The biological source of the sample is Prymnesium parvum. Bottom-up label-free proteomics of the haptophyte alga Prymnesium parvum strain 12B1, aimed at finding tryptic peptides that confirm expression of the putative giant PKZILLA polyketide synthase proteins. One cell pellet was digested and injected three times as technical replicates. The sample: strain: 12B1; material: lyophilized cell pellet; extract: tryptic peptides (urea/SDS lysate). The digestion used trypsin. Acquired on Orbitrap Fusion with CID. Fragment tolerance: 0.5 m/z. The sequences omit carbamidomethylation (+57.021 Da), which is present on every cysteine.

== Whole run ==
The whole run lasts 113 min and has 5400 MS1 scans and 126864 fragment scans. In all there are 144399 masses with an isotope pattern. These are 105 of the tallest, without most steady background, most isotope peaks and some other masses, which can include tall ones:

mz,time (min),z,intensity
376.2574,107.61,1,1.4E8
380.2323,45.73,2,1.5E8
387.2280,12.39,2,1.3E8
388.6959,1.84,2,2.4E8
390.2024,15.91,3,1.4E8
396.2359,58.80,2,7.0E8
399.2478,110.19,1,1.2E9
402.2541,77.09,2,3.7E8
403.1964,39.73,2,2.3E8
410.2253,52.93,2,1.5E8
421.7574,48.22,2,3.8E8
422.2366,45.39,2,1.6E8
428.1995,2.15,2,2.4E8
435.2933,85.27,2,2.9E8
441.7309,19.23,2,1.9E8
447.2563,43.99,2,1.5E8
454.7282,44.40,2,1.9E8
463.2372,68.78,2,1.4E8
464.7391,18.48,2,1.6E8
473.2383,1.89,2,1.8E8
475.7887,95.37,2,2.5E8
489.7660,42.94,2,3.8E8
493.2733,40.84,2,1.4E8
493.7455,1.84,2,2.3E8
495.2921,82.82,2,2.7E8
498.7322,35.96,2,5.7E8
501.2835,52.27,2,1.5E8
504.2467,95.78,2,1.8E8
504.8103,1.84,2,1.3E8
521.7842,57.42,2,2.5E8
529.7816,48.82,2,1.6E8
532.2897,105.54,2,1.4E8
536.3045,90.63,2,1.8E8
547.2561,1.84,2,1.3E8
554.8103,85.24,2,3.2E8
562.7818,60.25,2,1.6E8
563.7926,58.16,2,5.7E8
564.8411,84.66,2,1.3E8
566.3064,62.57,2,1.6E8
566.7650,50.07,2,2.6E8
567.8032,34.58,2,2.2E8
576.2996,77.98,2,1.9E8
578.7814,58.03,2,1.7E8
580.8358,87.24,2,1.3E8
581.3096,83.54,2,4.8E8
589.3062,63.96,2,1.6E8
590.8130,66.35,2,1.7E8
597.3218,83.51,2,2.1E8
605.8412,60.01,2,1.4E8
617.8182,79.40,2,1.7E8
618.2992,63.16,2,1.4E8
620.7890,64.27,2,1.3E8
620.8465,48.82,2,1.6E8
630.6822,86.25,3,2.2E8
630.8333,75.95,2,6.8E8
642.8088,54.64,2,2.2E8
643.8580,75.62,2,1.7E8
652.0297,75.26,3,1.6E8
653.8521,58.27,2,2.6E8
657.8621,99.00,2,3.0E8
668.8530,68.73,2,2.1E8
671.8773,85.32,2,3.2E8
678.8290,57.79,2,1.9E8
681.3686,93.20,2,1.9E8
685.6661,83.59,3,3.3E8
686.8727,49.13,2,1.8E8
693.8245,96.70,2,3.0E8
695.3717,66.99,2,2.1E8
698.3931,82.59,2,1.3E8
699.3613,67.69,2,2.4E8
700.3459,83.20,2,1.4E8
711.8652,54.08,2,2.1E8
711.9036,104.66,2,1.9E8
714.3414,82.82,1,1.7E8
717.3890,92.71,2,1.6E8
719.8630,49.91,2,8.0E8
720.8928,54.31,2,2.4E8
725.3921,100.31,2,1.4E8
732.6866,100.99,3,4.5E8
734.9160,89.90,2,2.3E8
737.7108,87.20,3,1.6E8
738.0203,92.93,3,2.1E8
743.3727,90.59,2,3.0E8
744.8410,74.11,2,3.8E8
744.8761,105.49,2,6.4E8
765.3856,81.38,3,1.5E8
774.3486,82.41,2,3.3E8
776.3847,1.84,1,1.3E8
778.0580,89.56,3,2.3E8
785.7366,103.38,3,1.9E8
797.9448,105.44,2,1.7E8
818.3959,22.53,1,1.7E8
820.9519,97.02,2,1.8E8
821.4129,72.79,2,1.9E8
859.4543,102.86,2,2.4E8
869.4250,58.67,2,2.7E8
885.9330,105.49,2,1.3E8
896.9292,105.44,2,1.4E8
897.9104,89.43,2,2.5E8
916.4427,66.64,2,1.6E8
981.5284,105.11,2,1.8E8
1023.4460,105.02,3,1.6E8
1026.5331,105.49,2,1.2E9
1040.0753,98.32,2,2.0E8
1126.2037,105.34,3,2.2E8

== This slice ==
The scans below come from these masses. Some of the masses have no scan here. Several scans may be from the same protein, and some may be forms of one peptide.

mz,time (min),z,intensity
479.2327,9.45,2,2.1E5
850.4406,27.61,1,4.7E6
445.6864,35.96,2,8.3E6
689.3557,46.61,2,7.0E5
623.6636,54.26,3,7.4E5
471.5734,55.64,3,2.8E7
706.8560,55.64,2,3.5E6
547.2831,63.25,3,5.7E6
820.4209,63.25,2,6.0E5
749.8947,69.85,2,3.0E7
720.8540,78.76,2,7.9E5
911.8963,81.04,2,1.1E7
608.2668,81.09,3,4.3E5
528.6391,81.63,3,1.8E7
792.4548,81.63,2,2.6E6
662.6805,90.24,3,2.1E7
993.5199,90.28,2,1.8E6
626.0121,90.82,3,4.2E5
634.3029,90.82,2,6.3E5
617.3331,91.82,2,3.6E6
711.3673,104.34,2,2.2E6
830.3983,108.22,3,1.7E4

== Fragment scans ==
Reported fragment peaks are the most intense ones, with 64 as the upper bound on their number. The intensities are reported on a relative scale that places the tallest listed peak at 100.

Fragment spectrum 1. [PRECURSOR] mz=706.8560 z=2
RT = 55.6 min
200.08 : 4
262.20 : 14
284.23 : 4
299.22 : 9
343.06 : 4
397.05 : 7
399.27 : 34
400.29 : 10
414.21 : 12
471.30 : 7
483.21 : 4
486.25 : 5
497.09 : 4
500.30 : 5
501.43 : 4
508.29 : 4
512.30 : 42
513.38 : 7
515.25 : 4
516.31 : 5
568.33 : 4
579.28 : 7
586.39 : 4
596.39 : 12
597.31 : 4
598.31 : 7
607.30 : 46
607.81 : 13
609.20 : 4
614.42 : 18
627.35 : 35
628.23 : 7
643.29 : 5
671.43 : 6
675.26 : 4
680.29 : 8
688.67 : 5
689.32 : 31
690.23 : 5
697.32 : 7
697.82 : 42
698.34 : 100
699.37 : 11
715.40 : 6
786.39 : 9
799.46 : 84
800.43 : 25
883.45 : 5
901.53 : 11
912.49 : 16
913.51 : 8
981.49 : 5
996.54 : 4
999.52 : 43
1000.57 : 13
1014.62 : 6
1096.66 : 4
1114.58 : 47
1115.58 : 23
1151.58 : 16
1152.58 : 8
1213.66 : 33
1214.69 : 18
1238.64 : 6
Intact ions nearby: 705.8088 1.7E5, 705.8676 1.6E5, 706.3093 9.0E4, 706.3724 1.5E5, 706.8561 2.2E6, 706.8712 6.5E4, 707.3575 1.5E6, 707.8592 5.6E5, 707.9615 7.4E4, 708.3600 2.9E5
Leading candidate: AQVDSLTADLHSR
Chance of being right: 0.99
Fragment annotation: y6+ = 698.34, y7+ = 799.46, y10+ = 1114.58, y11++ = 607.30, y9+ = 999.52, precursor-H2O++ = 697.82, y4+ = 512.30, y5+ = 627.35, y3+ = 399.27, y11+ = 1213.66, y7+ iso1 = 800.43, y10+ iso1 = 1115.58, y11+ iso1 = 1214.69, b6+ = 614.42, y8+ = 912.49, b11+ = 1151.58, y2+ = 262.20, y9+ iso1 = 1000.57, b4+ = 414.21, b6-H2O+ = 596.39, y6+ iso1 = 699.37, b9+ = 901.53, y3+ iso1 = 400.29, b3+ = 299.22, b8+ = 786.39, y8+ iso1 = 913.51, y6-H2O+ = 680.29, b11+ iso1 = 1152.58, y5+ iso1 = 628.23, b7-H2O+ = 697.32, y4+ iso1 = 513.38, b4-NH3+ = 397.05, y12++ = 671.43, b7+ = 715.40, b10+ = 1014.62, b12+ = 1238.64, b9-H2O+ = 883.45, y9++ = 500.30, y9-H2O+ = 981.49, b10-H2O+ = 996.54, b2+ = 200.08, b5-H2O+ = 483.21, y10-H2O+ = 1096.66, a6+ = 586.39

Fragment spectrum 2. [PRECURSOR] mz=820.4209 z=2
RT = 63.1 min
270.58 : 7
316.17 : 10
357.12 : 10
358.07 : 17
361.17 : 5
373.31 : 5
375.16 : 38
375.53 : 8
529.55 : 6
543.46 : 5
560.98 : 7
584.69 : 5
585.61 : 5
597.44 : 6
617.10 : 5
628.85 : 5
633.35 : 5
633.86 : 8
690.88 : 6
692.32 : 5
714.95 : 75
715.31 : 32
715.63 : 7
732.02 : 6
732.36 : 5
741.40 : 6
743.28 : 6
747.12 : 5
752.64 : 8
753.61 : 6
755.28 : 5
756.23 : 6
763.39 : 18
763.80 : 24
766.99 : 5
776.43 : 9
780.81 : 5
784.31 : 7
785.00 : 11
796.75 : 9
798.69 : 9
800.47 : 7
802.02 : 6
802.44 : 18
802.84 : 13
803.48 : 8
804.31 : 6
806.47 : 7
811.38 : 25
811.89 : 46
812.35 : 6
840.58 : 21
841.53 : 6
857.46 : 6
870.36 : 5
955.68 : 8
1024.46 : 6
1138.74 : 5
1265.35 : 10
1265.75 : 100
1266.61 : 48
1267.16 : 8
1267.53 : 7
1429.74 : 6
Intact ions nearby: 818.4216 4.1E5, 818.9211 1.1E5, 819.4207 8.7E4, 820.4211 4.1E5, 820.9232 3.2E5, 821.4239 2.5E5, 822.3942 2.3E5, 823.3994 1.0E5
Leading candidate: NPYPNVDSHSGVLLK
Chance of being right: 0.99
Fragment annotation: y12+ = 1265.75, y13++ = 714.95, y12+ iso1 = 1266.61, b3+ = 375.16, precursor-H2O++ = 811.38, y14++ = 763.80, y8+ = 840.58, b3-NH3+ = 358.07, b3-H2O+ = 357.12, y9+ = 955.68, b7+ = 800.47, y8+ iso1 = 841.53, b9+ = 1024.46, y5+ = 529.55, b8-NH3+ = 870.36, y12++ = 633.35, y3+ = 373.31

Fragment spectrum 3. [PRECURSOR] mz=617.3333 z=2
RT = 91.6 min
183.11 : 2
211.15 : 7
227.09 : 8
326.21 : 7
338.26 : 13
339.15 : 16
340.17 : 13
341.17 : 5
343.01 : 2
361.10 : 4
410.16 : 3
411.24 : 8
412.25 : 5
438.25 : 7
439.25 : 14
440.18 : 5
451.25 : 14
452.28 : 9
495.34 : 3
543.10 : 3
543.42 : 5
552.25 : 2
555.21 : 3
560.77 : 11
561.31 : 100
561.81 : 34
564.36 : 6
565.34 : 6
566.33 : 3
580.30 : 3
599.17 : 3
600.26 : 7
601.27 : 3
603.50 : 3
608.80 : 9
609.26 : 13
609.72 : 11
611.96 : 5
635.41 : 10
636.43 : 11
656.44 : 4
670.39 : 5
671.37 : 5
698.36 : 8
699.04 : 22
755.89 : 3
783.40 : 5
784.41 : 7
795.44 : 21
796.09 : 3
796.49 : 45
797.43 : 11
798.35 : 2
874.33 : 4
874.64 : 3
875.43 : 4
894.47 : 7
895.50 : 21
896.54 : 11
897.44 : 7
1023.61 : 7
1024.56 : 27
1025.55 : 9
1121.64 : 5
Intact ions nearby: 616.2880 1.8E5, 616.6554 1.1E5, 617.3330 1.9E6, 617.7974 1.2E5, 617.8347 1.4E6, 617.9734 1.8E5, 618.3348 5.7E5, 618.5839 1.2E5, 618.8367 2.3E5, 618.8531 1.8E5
Leading candidate: LPEVCALIYR
Chance of being right: 0.99
Fragment annotation: y6+ = 795.44, b4+ = 439.25, y3+ = 451.25, y2+ = 338.26, b3+ = 340.17, y9++ = 560.77, b8+ = 896.54, y5+ = 635.41, a4+ = 411.24, y7+ = 894.47, b8+ iso1 = 897.44, y8+ = 1023.61, b2+ = 211.15, y4+ = 564.36, b4+ iso1 = 440.18, b6+ = 670.39, b7+ = 783.40, b5+ = 599.17, a2+ = 183.11

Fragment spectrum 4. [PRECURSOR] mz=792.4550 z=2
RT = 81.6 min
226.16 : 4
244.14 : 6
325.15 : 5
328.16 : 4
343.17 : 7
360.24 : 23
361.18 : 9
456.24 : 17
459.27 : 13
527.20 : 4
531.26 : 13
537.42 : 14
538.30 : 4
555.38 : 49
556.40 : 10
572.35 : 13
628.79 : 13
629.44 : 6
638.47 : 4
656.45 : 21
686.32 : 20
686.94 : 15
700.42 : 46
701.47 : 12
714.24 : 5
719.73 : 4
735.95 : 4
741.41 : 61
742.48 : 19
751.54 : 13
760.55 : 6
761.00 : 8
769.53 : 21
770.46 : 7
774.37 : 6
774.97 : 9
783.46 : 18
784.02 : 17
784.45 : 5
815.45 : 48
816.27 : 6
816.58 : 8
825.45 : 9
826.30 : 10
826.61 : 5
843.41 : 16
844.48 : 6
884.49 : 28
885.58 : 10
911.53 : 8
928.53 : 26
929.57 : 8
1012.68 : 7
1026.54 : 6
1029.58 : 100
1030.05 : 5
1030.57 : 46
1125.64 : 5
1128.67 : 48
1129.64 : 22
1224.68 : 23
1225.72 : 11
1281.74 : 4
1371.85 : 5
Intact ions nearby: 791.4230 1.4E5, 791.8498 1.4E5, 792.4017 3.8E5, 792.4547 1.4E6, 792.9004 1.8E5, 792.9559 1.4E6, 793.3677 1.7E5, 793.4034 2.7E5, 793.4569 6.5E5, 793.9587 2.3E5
Leading candidate: IVDKVTIDQLVGGAR
Chance of being right: 0.99
Fragment annotation: y10+ = 1029.58, b5+ = 555.38, y8+ = 815.45, y11+ = 1128.67, y7+ = 700.42, b8+ = 884.49, y9+ = 928.53, y4+ = 360.24, b11+ = 1224.68, y11+ iso1 = 1129.64, b6+ = 656.45, b7+ = 769.53, y13++ = 686.32, precursor-H2O++ = 783.46, b4+ = 456.24, b5-H2O+ = 537.42, y5+ = 459.27, y12++ = 628.79, b7-H2O+ = 751.54, y6+ = 572.35, y7+ iso1 = 701.47, b11+ iso1 = 1225.72, b8+ iso1 = 885.58, b5+ iso1 = 556.40, y9-NH3+ = 911.53, y9+ iso1 = 929.57, y4-NH3+ = 343.17, b7+ iso1 = 770.46, y8+ iso1 = 816.27, b10+ = 1125.64, y13+ = 1371.85, b6-H2O+ = 638.47, b3+ = 328.16, b12+ = 1281.74, y14++ = 735.95

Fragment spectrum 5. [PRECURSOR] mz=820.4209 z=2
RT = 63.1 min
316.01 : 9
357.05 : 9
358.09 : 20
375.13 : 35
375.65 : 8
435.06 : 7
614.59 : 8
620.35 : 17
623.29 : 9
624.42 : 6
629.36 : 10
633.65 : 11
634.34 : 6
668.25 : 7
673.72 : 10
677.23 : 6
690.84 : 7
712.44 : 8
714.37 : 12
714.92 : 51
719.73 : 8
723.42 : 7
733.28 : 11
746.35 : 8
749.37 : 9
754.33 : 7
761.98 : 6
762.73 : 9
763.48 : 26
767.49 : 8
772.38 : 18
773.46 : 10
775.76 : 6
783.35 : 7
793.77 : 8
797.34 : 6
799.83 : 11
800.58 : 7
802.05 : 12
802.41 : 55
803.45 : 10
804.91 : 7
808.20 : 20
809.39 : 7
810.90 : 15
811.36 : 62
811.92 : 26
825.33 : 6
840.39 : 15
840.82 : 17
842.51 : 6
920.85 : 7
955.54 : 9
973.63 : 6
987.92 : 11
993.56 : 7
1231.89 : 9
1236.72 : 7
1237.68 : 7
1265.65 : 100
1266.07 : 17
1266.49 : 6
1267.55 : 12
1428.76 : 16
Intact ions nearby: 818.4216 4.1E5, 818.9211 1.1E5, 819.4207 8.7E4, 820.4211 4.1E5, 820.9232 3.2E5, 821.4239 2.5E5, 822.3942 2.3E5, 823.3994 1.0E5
The same precursor as scan 2 and at about the same time. Recurring here: that scan's b3+, y8+, y9+, y12+, y12++, y13++ and y14++.
Leading candidate: NPYPNVDSHSGVLLK
Chance of being right: 0.99
Fragment annotation: y12+ = 1265.65, precursor-H2O++ = 811.36, y13++ = 714.92, b3+ = 375.13, y14++ = 763.48, b3-NH3+ = 358.09, a7+ = 772.38, y13+ = 1428.76, y8+ = 840.39, b12+ = 1267.55, y12++ = 633.65, y9+ = 955.54, b3-H2O+ = 357.05, b7-NH3+ = 783.35, b13++ = 690.84, b6-NH3+ = 668.25, b12++ = 634.34

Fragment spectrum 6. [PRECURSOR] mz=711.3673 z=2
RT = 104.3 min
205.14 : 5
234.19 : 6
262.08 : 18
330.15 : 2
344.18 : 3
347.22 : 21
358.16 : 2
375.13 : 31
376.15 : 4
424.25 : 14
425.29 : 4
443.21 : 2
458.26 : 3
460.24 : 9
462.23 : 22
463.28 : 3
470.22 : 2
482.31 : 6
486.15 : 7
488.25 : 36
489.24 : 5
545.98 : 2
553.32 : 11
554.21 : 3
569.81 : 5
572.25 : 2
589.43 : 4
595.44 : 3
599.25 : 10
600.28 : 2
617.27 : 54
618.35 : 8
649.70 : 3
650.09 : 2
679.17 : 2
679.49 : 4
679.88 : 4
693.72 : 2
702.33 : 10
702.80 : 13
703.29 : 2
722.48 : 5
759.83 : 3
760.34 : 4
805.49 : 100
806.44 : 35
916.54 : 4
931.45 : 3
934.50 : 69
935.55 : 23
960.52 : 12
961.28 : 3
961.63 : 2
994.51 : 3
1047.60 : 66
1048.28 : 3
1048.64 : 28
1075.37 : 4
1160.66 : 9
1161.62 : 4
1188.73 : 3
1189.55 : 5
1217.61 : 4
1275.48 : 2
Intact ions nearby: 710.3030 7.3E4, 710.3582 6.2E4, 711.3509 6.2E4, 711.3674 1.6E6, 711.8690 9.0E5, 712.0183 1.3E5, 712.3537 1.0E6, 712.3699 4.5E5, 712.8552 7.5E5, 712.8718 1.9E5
Leading candidate: M[Oxidation]GGLLEPFVDISK
Chance of being right: 0.99
Fragment annotation: y7+ = 805.49, y8+ = 934.50, y9+ = 1047.60, b6+ = 617.27, b5+ = 488.25, y7+ iso1 = 806.44, b4+ = 375.13, y8+ iso1 = 935.55, y4+ = 462.23, y3+ = 347.22, b3+ = 262.08, b9+ = 960.52, b6-H2O+ = 599.25, precursor-H2O++ = 702.33, y10+ = 1160.66, a5+ = 460.24, b6+ iso1 = 618.35, b5+ iso1 = 489.24, b2+ = 205.14, y8-H2O+ = 916.54, y10+ iso1 = 1161.62, y11+ = 1217.61, b10+ = 1075.37, b4+ iso1 = 376.15, b11+ = 1188.73, y4+ iso1 = 463.28, b6-H2O+ iso1 = 600.28, y3-NH3+ = 330.15, b12+ = 1275.48, b5-H2O+ = 470.22

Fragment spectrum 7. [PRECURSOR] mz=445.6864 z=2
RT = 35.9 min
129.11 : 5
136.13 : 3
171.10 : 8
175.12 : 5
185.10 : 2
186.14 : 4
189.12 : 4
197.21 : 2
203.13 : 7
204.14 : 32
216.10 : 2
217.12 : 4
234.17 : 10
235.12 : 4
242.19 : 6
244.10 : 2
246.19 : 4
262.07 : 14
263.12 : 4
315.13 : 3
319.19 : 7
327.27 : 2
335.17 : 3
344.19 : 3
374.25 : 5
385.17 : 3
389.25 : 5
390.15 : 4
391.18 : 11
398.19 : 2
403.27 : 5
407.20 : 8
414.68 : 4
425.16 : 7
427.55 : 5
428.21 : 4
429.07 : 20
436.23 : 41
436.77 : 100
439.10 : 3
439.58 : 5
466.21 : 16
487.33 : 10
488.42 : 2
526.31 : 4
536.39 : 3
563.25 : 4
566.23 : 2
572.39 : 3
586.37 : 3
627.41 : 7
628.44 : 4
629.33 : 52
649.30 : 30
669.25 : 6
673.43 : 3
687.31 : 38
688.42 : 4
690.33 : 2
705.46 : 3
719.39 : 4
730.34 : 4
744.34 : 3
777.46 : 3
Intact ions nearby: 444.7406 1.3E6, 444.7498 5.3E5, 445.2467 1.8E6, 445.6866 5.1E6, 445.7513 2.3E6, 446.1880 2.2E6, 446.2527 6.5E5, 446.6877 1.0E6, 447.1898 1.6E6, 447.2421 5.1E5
Leading candidate: CTYFDGK
Chance of being right: 0.99
Fragment annotation: precursor-H2O++ = 436.77, y5+ = 629.33, b5+ = 687.31, y2+ = 204.14, y4+ = 466.21, b2+ = 262.07, a2+ = 234.17, b3-H2O+ = 407.20, y3+ = 319.19, b3+ = 425.16, b5-H2O+ = 669.25, y1-H2O+ = 129.11, b5+ iso1 = 688.42, y6+ = 730.34, y2-H2O+ = 186.14, imm. Y = 136.13, b6+ = 744.34, b2-H2O+ = 244.10

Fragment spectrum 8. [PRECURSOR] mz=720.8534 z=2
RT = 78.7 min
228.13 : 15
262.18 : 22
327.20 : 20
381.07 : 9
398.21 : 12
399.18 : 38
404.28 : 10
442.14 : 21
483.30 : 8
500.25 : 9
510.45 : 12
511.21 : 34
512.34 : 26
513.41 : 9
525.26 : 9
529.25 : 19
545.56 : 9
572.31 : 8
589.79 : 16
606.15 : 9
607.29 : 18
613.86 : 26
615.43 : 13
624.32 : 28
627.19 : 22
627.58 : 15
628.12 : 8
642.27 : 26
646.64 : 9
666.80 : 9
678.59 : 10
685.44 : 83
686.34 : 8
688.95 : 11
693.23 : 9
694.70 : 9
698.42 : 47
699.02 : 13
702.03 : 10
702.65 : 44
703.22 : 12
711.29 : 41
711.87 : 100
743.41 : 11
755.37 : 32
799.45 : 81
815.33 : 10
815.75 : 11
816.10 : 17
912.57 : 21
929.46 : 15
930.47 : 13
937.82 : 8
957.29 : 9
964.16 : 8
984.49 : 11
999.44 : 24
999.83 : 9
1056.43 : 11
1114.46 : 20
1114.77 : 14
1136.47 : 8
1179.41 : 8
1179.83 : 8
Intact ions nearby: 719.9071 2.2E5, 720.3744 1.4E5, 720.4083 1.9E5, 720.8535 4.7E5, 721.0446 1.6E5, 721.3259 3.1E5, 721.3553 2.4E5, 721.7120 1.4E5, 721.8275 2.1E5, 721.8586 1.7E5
Against scan 1, the neutral mass is about 27.99 Da heavier. The peaks in common include scan 1's y3+, y5+, y6+, y7+, y8+, y9+, y9++ and y10+. Moved by the same mass: scan 1's b2+ to 228.13, b3+ to 327.20, b4+ to 442.14, b6+ to 642.27, b7+ to 743.41.
Leading candidate: [Formyl]-AQVDSLTADLHSR
Chance of being right: 0.85
Other contenders: another sequence or form (prob. 0.15)
Fragment annotation: precursor-H2O++ = 711.87, y7+ = 799.45, y6+ = 698.42, y3+ = 399.18, b5-H2O+ = 511.21, b6-H2O+ = 624.32, b6+ = 642.27, y9+ = 999.44, y2+ = 262.18, y5+ = 627.19, b4+ = 442.14, y8+ = 912.57, b3+ = 327.20, y10+ = 1114.46, b5+ = 529.25, b9+ = 929.46, b2+ = 228.13, b7+ = 743.41, y9++ = 500.25, b11+ = 1179.41

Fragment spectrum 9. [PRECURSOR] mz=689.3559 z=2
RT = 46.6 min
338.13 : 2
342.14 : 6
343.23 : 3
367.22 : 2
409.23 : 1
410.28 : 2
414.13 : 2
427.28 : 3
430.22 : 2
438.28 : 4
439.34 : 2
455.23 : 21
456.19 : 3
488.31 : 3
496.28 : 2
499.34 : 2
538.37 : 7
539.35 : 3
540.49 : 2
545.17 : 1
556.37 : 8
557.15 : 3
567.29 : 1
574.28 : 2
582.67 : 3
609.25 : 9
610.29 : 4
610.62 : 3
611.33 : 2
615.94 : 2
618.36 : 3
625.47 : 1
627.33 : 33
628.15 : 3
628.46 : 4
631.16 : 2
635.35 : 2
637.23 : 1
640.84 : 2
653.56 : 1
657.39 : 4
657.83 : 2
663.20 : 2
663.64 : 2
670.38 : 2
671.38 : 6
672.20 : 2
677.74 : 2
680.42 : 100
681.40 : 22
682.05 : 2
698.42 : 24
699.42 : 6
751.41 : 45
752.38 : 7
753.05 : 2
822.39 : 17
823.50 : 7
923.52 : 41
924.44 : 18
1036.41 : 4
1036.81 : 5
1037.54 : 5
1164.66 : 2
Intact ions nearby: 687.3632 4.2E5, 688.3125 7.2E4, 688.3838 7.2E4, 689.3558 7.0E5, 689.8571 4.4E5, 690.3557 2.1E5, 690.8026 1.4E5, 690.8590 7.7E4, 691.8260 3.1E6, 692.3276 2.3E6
Leading candidate: AAAQITAAPSSAYR
Chance of being right: 0.99
Fragment annotation: y7+ = 751.41, y9+ = 923.52, b7+ = 627.33, b8+ = 698.42, b5+ = 455.23, y9+ iso1 = 924.44, y8+ = 822.39, b7-H2O+ or y12-H2O++ = 609.25, b6+ = 556.37, y7+ iso1 = 752.38, b6-H2O+ = 538.37, y8+ iso1 = 823.50, b8+ iso1 = 699.42, b4+ = 342.14, b5-NH3+ = 438.28, b5+ iso1 = 456.19, y12++ = 618.36, b7+ iso1 = 628.15, a5+ = 427.28, y4+ = 496.28

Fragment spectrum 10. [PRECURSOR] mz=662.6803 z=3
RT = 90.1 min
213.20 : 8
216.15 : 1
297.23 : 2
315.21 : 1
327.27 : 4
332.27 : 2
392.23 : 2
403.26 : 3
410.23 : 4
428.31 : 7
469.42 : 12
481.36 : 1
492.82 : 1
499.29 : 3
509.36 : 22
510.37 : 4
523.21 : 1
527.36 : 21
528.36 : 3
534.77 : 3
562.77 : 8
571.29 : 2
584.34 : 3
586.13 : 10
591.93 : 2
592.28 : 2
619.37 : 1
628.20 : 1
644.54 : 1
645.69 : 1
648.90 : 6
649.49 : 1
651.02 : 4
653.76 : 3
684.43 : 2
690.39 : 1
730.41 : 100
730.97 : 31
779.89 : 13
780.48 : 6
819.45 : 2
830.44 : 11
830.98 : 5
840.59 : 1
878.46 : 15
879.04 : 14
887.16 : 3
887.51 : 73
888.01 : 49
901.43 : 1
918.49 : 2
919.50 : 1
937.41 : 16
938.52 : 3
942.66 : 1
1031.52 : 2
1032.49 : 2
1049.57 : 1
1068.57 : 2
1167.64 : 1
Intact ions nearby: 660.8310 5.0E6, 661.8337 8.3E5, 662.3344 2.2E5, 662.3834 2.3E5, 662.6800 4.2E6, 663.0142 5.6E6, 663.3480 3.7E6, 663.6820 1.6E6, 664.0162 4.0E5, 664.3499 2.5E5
Leading candidate: LVNTVYEVMPGVLTEHGK
Chance of being right: 0.99
Fragment annotation: y13++ = 730.41, y16++ = 887.51, b5-H2O+ = 509.36, b5+ = 527.36, y9+ or y17++ = 937.41, y16-H2O++ = 878.46, y14++ = 779.89, y9++ = 469.42, y15++ = 830.44, y16-H2O+++ = 586.13, b2+ = 213.20, b4+ = 428.31, y12++ = 648.90, b3+ = 327.27, b5+ iso1 = 528.36, y11++ = 584.34, y10++ = 534.77, y6+ = 684.43, b8+ = 918.49, b9-H2O+ = 1031.52, y10+ = 1068.57, b9-H2O+ iso1 = 1032.49, b9+ = 1049.57, b8+ iso1 = 919.50, y11+ = 1167.64

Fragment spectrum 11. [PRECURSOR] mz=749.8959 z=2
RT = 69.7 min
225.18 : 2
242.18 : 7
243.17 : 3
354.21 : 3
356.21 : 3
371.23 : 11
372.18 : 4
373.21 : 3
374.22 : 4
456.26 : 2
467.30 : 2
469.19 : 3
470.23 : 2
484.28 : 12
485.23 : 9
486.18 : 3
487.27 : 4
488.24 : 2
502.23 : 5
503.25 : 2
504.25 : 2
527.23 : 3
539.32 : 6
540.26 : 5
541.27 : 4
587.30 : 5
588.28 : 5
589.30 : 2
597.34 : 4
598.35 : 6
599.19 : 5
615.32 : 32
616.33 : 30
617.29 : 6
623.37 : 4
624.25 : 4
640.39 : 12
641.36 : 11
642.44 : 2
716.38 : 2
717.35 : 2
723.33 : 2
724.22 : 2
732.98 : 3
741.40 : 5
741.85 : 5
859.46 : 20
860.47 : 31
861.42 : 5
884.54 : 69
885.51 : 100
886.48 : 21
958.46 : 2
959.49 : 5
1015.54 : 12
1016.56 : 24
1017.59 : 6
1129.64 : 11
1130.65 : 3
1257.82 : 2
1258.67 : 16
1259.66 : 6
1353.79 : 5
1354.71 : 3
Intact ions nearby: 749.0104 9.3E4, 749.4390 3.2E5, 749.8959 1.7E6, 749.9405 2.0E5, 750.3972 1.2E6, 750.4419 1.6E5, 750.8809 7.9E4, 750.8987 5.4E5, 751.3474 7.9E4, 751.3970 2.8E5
Leading candidate: LQELMPAQQEALK
Chance of being right: 0.99
Fragment annotation: y8+ = 884.54, b5+ = 615.32, b4+ = 484.28, y9+ = 1015.54, b3+ = 371.23, b5-NH3+ = 598.35, y5+ = 588.28, a5+ = 587.30, b5-H2O+ = 597.34, b3+ iso1 = 372.18, b3-NH3+ = 354.21, y11+ = 1257.82, b2-NH3+ = 225.18, y6+ = 716.38, b4-NH3+ = 467.30, a4+ = 456.26, y5+ iso1 = 589.30

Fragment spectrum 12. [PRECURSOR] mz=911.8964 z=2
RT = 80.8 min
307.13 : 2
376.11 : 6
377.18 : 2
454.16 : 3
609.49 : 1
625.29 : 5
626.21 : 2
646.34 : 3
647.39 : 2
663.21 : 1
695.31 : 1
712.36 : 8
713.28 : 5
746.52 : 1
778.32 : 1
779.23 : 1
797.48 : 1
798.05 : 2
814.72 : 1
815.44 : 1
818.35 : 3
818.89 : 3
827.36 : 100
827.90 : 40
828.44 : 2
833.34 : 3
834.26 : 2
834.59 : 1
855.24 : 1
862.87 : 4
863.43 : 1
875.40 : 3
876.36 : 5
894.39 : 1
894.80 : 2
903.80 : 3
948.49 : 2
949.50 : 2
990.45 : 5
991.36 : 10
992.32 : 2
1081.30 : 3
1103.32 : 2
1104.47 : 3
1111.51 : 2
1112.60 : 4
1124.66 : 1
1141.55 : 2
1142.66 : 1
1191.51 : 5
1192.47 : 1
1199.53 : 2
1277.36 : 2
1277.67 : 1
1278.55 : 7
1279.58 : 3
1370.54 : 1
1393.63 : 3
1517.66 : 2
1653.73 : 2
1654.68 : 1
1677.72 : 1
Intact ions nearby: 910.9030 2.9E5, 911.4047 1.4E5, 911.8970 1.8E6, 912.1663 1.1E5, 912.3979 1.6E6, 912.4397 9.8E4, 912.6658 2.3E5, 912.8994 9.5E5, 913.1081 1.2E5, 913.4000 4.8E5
Leading candidate: VAPYDSSLDYSGNFCK
Chance of being right: 0.90
Fragment annotation: y6+ = 712.36, y5+ = 625.29, y8+ = 990.45, b8+ = 833.34, y7+ = 875.40, y3+ = 454.16, y5+ iso1 = 626.21, b9+ = 948.49, b10+ = 1111.51, b8+ iso1 = 834.26, y2+ = 307.13, b8-H2O+ = 815.44

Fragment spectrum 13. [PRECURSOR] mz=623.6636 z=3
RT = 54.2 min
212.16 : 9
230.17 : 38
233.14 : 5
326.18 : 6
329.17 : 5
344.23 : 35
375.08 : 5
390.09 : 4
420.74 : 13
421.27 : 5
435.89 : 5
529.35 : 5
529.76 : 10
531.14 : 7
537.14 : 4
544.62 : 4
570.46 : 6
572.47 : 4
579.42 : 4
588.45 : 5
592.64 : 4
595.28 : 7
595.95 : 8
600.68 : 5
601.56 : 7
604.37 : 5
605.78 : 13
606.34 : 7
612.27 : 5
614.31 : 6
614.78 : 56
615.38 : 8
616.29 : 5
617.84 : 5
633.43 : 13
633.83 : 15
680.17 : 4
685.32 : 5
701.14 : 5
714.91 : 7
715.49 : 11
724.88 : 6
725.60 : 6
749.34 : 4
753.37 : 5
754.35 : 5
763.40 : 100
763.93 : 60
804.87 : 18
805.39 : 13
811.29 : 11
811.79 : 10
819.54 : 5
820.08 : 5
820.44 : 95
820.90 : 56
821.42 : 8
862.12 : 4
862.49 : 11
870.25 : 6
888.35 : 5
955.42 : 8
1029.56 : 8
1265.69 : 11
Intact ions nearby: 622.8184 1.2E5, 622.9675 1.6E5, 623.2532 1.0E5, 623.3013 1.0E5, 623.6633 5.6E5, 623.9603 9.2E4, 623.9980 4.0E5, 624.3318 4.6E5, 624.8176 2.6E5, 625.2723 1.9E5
Compared with scan 2, the neutral mass is about 229.14 Da heavier. Recurring here: scan 2's y5+, y9+, y12+, y12++, y13++ and y14++. Moved by the same mass: scan 2's b3+ to 604.37 (b5+ here), b7+ to 1029.56 (b9+ here).
Leading candidate: TKNPYPNVDSHSGVLLK
Chance of being right: 0.99
Fragment annotation: y14++ = 763.40, y15++ = 820.44, b2+ = 230.17, b3+ = 344.23, y12++ = 633.83, b15++ = 805.39, y8++ = 420.74, y12+ = 1265.69, b2-H2O+ = 212.16, y9+ = 955.42, b9+ = 1029.56, y13++ = 714.91, b3-H2O+ = 326.18, b5+ = 604.37, y5+ = 529.35, y7+ = 753.37, b16++ = 862.12

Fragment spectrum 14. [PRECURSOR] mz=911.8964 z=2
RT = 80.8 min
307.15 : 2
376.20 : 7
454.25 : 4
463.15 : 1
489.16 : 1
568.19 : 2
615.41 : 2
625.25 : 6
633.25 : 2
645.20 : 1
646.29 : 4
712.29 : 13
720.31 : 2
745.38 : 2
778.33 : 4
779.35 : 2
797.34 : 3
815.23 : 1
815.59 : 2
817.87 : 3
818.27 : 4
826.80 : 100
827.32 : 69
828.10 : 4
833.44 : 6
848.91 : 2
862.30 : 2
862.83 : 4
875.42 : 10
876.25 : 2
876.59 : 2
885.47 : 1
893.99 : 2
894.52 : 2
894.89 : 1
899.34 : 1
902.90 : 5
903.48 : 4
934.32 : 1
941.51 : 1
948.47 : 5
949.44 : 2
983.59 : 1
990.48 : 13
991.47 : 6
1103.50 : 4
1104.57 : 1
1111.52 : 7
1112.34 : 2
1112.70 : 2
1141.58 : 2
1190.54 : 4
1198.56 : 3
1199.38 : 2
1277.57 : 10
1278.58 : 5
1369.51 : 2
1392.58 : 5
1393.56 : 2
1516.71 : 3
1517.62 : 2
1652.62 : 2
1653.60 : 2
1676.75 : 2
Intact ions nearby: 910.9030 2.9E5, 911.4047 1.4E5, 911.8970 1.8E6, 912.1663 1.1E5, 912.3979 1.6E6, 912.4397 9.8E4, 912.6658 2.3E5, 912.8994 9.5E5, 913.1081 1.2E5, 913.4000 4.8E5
Same precursor as scan 12 and at about the same time. Recurring here: that scan's b9+, b10+, y2+, y3+, y5+, y6+, y7+ and y8+.
Leading candidate: VAPYDSSLDYSGNFCK
Chance of being right: 0.99
Fragment annotation: y14++ = 826.80, y8+ = 990.48, y6+ = 712.29, y7+ = 875.42, y11+ = 1277.57, b10+ = 1111.52, y5+ = 625.25, y8+ iso1 = 991.47, b8+ = 833.44, y11+ iso1 = 1278.58, y12+ = 1392.58, b9+ = 948.47, precursor-H2O++ = 902.90, y9+ = 1103.50, y3+ = 454.25, y10+ = 1190.54, y13++ = 778.33, b11+ = 1198.56, y14-H2O++ = 817.87, b14+ = 1516.71, y7+ iso1 = 876.25, y14+ iso1 = 1653.60, b6+ = 633.25, y14+ = 1652.62, y12+ iso1 = 1393.56, b14+ iso1 = 1517.62, b15+ = 1676.75, b10+ iso1 = 1112.34, b9+ iso1 = 949.44, b7+ = 720.31, y2+ = 307.15, b11+ iso1 = 1199.38, y9+ iso1 = 1104.57

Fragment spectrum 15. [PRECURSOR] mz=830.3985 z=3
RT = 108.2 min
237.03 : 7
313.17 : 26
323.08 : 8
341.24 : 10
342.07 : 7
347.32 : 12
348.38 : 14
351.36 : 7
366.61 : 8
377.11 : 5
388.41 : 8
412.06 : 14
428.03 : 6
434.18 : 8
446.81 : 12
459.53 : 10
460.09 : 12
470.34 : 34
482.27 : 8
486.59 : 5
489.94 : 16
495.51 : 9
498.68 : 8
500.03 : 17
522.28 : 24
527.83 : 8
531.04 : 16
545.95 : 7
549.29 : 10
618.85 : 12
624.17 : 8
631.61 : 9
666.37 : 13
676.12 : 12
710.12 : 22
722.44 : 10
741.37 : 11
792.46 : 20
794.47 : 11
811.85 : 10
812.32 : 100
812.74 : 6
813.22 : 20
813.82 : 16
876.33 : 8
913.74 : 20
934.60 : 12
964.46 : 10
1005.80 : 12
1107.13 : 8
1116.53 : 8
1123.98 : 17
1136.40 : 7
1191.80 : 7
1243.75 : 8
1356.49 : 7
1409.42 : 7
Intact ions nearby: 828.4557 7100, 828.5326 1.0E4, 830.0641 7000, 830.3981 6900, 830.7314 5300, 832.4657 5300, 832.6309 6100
Leading candidate: no peptide assigned

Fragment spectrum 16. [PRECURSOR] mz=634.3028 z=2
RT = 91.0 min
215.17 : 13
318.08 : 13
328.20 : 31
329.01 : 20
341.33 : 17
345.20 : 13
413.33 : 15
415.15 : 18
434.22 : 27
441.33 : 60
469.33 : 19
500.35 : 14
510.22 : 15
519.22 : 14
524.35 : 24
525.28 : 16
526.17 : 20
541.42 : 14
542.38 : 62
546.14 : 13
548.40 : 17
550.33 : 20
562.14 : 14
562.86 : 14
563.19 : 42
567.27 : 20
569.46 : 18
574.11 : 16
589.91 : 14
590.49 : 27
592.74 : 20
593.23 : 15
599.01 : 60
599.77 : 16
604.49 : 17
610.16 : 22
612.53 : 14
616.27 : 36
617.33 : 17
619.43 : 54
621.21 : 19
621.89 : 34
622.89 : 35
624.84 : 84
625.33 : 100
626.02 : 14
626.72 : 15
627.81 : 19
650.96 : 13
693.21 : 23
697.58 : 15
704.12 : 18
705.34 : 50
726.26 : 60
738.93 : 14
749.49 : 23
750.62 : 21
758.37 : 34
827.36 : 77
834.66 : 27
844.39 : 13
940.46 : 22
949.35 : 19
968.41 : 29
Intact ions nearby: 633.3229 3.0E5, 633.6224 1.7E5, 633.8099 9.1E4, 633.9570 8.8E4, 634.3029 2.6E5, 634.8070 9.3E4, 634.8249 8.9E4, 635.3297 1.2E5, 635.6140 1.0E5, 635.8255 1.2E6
Leading candidate: TLLLTYEDNDA
Chance of being right: 0.99
Fragment annotation: precursor-H2O++ = 625.33, y7+ = 827.36, b5+ = 542.38, b4+ = 441.33, y6+ = 726.26, b6+ = 705.34, y5+ = 563.19, b3+ = 328.20, y4+ = 434.22, b5-H2O+ = 524.35, y8+ = 940.46, a4+ = 413.33, b2+ = 215.17, y5-NH3+ = 546.14

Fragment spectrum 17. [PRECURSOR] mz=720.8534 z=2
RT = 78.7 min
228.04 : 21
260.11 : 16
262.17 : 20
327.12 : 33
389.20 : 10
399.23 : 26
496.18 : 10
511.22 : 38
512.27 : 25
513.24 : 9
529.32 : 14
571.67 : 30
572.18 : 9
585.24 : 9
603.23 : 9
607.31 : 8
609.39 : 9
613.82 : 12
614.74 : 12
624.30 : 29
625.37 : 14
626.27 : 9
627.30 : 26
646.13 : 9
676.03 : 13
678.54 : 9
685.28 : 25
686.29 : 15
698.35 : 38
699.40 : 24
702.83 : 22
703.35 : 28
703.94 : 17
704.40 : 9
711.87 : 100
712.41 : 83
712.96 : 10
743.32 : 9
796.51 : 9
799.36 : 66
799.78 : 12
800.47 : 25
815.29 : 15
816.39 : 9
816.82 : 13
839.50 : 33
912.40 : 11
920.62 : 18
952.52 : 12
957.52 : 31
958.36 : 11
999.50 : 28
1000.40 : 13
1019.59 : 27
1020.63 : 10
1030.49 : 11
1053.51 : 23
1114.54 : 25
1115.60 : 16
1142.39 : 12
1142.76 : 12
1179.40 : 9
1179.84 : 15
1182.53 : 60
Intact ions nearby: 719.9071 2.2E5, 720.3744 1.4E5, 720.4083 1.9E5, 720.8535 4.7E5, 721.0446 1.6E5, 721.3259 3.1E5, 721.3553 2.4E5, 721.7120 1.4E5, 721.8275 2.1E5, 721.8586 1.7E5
The same precursor as scan 8 and at about the same time. Recurring here: scan 8's b7+, y2+, y3+, y5+, y6+, y7+, y9+ and y10+.
Leading candidate: [Formyl]-AQVDSLTADLHSR
Chance of being right: 0.75
Other contenders: another sequence or form (prob. 0.25)
Fragment annotation: precursor-H2O++ = 711.87, y7+ = 799.36, y6+ = 698.35, b5-H2O+ = 511.22, b3+ = 327.12, b6-H2O+ = 624.30, y9+ = 999.50, y3+ = 399.23, y5+ = 627.30, y10+ = 1114.54, b2+ = 228.04, y2+ = 262.17, y10+ iso1 = 1115.60, b5+ = 529.32, b6-H2O+ iso1 = 625.37, y9+ iso1 = 1000.40, y8+ or b9-NH3+ = 912.40, b7+ = 743.32, y11++ = 607.31

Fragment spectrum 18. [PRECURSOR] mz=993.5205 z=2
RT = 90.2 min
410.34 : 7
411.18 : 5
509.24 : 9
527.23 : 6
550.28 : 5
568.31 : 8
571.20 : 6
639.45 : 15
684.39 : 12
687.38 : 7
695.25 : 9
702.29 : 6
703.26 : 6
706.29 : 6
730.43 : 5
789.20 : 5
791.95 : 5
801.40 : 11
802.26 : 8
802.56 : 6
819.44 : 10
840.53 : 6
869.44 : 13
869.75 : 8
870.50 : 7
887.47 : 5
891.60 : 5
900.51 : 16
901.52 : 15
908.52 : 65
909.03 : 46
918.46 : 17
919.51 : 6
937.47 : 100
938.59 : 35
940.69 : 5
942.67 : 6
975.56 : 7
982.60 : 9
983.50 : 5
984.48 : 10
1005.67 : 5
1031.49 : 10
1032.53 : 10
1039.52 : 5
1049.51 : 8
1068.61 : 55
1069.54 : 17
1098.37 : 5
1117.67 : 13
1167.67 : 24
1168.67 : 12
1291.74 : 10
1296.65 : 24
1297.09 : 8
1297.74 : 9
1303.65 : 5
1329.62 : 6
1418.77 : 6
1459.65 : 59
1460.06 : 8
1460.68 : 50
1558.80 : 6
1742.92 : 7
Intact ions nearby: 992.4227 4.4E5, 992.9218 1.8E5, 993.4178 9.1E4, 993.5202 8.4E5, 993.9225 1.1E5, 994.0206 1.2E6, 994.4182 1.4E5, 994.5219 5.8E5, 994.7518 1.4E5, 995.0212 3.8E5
Same neutral mass as scan 10, at another charge and at about the same time. Recurring here: that scan's b5+, b8+, b9+, y6+, y10+, y11+, y13++ and y16++.
Leading candidate: LVNTVYEVMPGVLTEHGK
Chance of being right: 0.99
Fragment annotation: y9+ = 937.47, y13+ = 1459.65, y10+ = 1068.61, y9+ iso1 = 938.59, y12+ = 1296.65, y11+ = 1167.67, y10+ iso1 = 1069.54, b8+ = 918.46, b8-H2O+ = 900.51, y11+ iso1 = 1168.67, y6+ = 684.39, b7-H2O+ = 801.40, b9-NH3+ = 1032.53, precursor-H2O++ = 984.48, b9-H2O+ = 1031.49, b7+ = 819.44, b5-H2O+ = 509.24, b9+ = 1049.51, b4-H2O+ = 410.34, y5+ = 571.20, b5+ = 527.23, y8+ = 840.53, y14+ = 1558.80, y13++ = 730.43, y16++ = 887.47

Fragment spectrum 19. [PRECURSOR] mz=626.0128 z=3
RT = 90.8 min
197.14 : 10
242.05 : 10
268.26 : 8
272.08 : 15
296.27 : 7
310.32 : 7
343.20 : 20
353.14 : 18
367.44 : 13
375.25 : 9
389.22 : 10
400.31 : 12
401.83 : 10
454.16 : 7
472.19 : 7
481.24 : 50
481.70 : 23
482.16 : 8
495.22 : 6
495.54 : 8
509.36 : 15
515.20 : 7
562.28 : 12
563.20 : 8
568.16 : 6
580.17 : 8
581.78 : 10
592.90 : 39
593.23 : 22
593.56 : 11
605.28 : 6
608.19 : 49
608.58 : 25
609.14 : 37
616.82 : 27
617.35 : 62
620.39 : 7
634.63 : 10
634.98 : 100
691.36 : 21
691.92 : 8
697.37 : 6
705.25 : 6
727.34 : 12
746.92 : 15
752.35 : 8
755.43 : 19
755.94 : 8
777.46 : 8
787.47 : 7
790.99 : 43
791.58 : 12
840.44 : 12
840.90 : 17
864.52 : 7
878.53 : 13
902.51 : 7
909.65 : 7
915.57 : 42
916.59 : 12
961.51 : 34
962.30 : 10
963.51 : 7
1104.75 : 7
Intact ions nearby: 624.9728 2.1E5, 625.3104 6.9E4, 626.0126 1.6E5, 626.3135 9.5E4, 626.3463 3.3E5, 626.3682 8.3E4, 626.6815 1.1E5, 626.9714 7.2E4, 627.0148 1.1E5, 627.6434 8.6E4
Leading candidate: VPVAQLPPLPSFDDKPR
Chance of being right: 0.99
Fragment annotation: y11++ = 634.98, y8++ = 481.24, b6+ = 608.19, y14++ = 790.99, b9+ = 915.57, y8+ = 961.51, y16+++ = 593.23, y12++ = 691.36, y13++ = 755.43, y15++ = 840.90, y2+ = 272.08, b4+ = 367.44, y3+ = 400.31, b9+ iso1 = 916.59, b2+ = 197.14, y6++ = 389.22, b8++ = 401.83, y6+ = 777.46, b5+ = 495.54, a3+ = 268.26, y4+ = 515.20, y7+ = 864.52, precursor-H2O+++ = 620.39, b3+ = 296.27

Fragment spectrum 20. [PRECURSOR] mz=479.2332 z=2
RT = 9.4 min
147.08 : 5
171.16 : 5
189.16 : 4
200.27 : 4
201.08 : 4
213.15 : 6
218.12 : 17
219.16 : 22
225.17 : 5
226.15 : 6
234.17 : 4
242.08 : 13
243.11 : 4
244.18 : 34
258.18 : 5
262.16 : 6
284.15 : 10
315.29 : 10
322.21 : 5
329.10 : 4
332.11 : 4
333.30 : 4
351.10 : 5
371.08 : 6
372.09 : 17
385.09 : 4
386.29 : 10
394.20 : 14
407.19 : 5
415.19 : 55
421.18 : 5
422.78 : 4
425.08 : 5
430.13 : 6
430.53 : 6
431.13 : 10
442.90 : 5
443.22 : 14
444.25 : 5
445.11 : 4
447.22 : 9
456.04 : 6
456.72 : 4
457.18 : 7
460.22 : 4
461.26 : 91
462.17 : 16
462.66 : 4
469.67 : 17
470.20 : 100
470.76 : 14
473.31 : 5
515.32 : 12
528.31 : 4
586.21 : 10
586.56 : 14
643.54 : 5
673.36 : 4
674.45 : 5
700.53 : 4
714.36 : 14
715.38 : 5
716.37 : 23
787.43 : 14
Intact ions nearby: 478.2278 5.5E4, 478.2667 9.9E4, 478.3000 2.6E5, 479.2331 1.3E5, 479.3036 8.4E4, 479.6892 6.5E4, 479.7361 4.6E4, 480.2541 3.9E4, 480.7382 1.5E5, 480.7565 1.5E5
Leading candidate: GANEAEAAPK
Chance of being right: 0.99
Fragment annotation: precursor-H2O++ = 470.20, y8++ = 415.19, y2+ = 244.18, b4+ = 372.09, b5+ = 443.22, b8+ = 714.36, y5+ = 515.32, y3+ = 315.29, y4+ = 386.29, y6+ = 586.21, y1+ = 147.08, y5++ = 258.18, b3-H2O+ = 225.17, b5+ iso1 = 444.25

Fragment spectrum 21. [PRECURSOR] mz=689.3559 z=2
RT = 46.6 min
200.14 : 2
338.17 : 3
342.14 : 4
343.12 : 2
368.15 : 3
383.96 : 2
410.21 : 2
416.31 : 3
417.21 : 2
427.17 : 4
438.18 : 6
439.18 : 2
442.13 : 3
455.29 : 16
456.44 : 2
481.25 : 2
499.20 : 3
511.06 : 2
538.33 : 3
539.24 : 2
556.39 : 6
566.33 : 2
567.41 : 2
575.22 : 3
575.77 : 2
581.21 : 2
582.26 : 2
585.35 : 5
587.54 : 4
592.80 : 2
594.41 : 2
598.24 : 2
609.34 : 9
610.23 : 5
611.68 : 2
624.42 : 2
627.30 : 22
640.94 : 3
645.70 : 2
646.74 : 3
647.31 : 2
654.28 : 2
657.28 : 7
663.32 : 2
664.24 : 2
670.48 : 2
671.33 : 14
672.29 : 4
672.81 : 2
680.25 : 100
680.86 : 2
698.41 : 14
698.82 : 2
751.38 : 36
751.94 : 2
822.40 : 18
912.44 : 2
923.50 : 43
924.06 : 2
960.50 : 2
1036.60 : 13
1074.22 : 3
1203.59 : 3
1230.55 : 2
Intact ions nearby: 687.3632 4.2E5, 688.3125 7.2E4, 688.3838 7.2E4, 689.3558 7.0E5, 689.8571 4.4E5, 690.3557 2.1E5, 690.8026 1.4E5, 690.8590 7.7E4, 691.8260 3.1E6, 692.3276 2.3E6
Same precursor as scan 9 and at about the same time. Recurring here: scan 9's b4+, b5+, b6+, b7+, b8+, y7+, y8+ and y9+.
Leading candidate: AAAQITAAPSSAYR
Chance of being right: 0.99
Fragment annotation: y9+ = 923.50, y7+ = 751.38, b7+ = 627.30, y8+ = 822.40, b5+ = 455.29, b8+ = 698.41, y10+ = 1036.60, b7-H2O+ = 609.34, b6+ = 556.39, b5-NH3+ = 438.18, a5+ = 427.17, b4+ = 342.14, y2+ = 338.17, b13+ = 1203.59, b6-H2O+ = 538.33, b5-NH3+ iso1 = 439.18, b5+ iso1 = 456.44

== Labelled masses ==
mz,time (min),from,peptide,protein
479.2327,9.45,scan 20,GANEAEAAPK,Uncharacterized protein (A0AB34JYG2)
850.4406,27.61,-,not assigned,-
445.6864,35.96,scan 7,CTYFDGK,Citrate synthase (A0AB34JKF2)
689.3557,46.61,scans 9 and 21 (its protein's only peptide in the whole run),AAAQITAAPSSAYR,C-type lectin domain-containing protein (A0AB34IWJ8) (rests on one peptide)
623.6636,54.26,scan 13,TKNPYPNVDSHSGVLLK,Citrate synthase (A0AB34JKF2)
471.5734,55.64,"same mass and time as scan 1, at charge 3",AQVDSLTADLHSR,Citrate synthase (A0AB34JKF2)
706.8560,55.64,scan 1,AQVDSLTADLHSR,Citrate synthase (A0AB34JKF2)
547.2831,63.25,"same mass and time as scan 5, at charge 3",NPYPNVDSHSGVLLK,Citrate synthase (A0AB34JKF2)
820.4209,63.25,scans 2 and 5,NPYPNVDSHSGVLLK,Citrate synthase (A0AB34JKF2)
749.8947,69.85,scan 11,LQELMPAQQEALK,Citrate synthase (A0AB34JKF2)
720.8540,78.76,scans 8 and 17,[Formyl]-AQVDSLTADLHSR,Citrate synthase (A0AB34JKF2)
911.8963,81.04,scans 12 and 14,VAPYDSSLDYSGNFCK,Citrate synthase (A0AB34JKF2)
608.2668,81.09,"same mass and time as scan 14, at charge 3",VAPYDSSLDYSGNFCK,Citrate synthase (A0AB34JKF2)
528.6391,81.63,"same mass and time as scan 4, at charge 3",IVDKVTIDQLVGGAR,Citrate synthase (A0AB34JKF2)
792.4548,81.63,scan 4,IVDKVTIDQLVGGAR,Citrate synthase (A0AB34JKF2)
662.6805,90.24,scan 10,LVNTVYEVMPGVLTEHGK,Citrate synthase (A0AB34JKF2)
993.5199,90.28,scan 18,LVNTVYEVMPGVLTEHGK,Citrate synthase (A0AB34JKF2)
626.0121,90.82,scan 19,VPVAQLPPLPSFDDKPR,Uncharacterized protein (A0AB34JYG2)
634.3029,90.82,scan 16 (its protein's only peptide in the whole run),TLLLTYEDNDA,Uncharacterized protein (A0AB34IXP6) (rests on one peptide)
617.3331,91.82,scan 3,LPEVCALIYR,Citrate synthase (A0AB34JKF2)
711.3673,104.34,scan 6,M[Oxidation]GGLLEPFVDISK,PsbP C-terminal domain-containing protein (A0AB34J6J1)
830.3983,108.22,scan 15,not assigned,-

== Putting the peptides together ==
- Scans 1, 2, 3, 4, 5, 7, 8, 10, 11, 12, 13, 14 and 18: 9 peptides of Citrate synthase (AB1Y20_017497, A0AB34JKF2). These scans cover residues 38-50, 60-74, 135-147, 212-244 and 381-415 of its 474 residues. Scan 17 may belong here too.
- Scans 19 and 20: 2 peptides of Uncharacterized protein (AB1Y20_015675, A0AB34JYG2). These scans cover residues 276-285 and 638-654 of its 922 residues.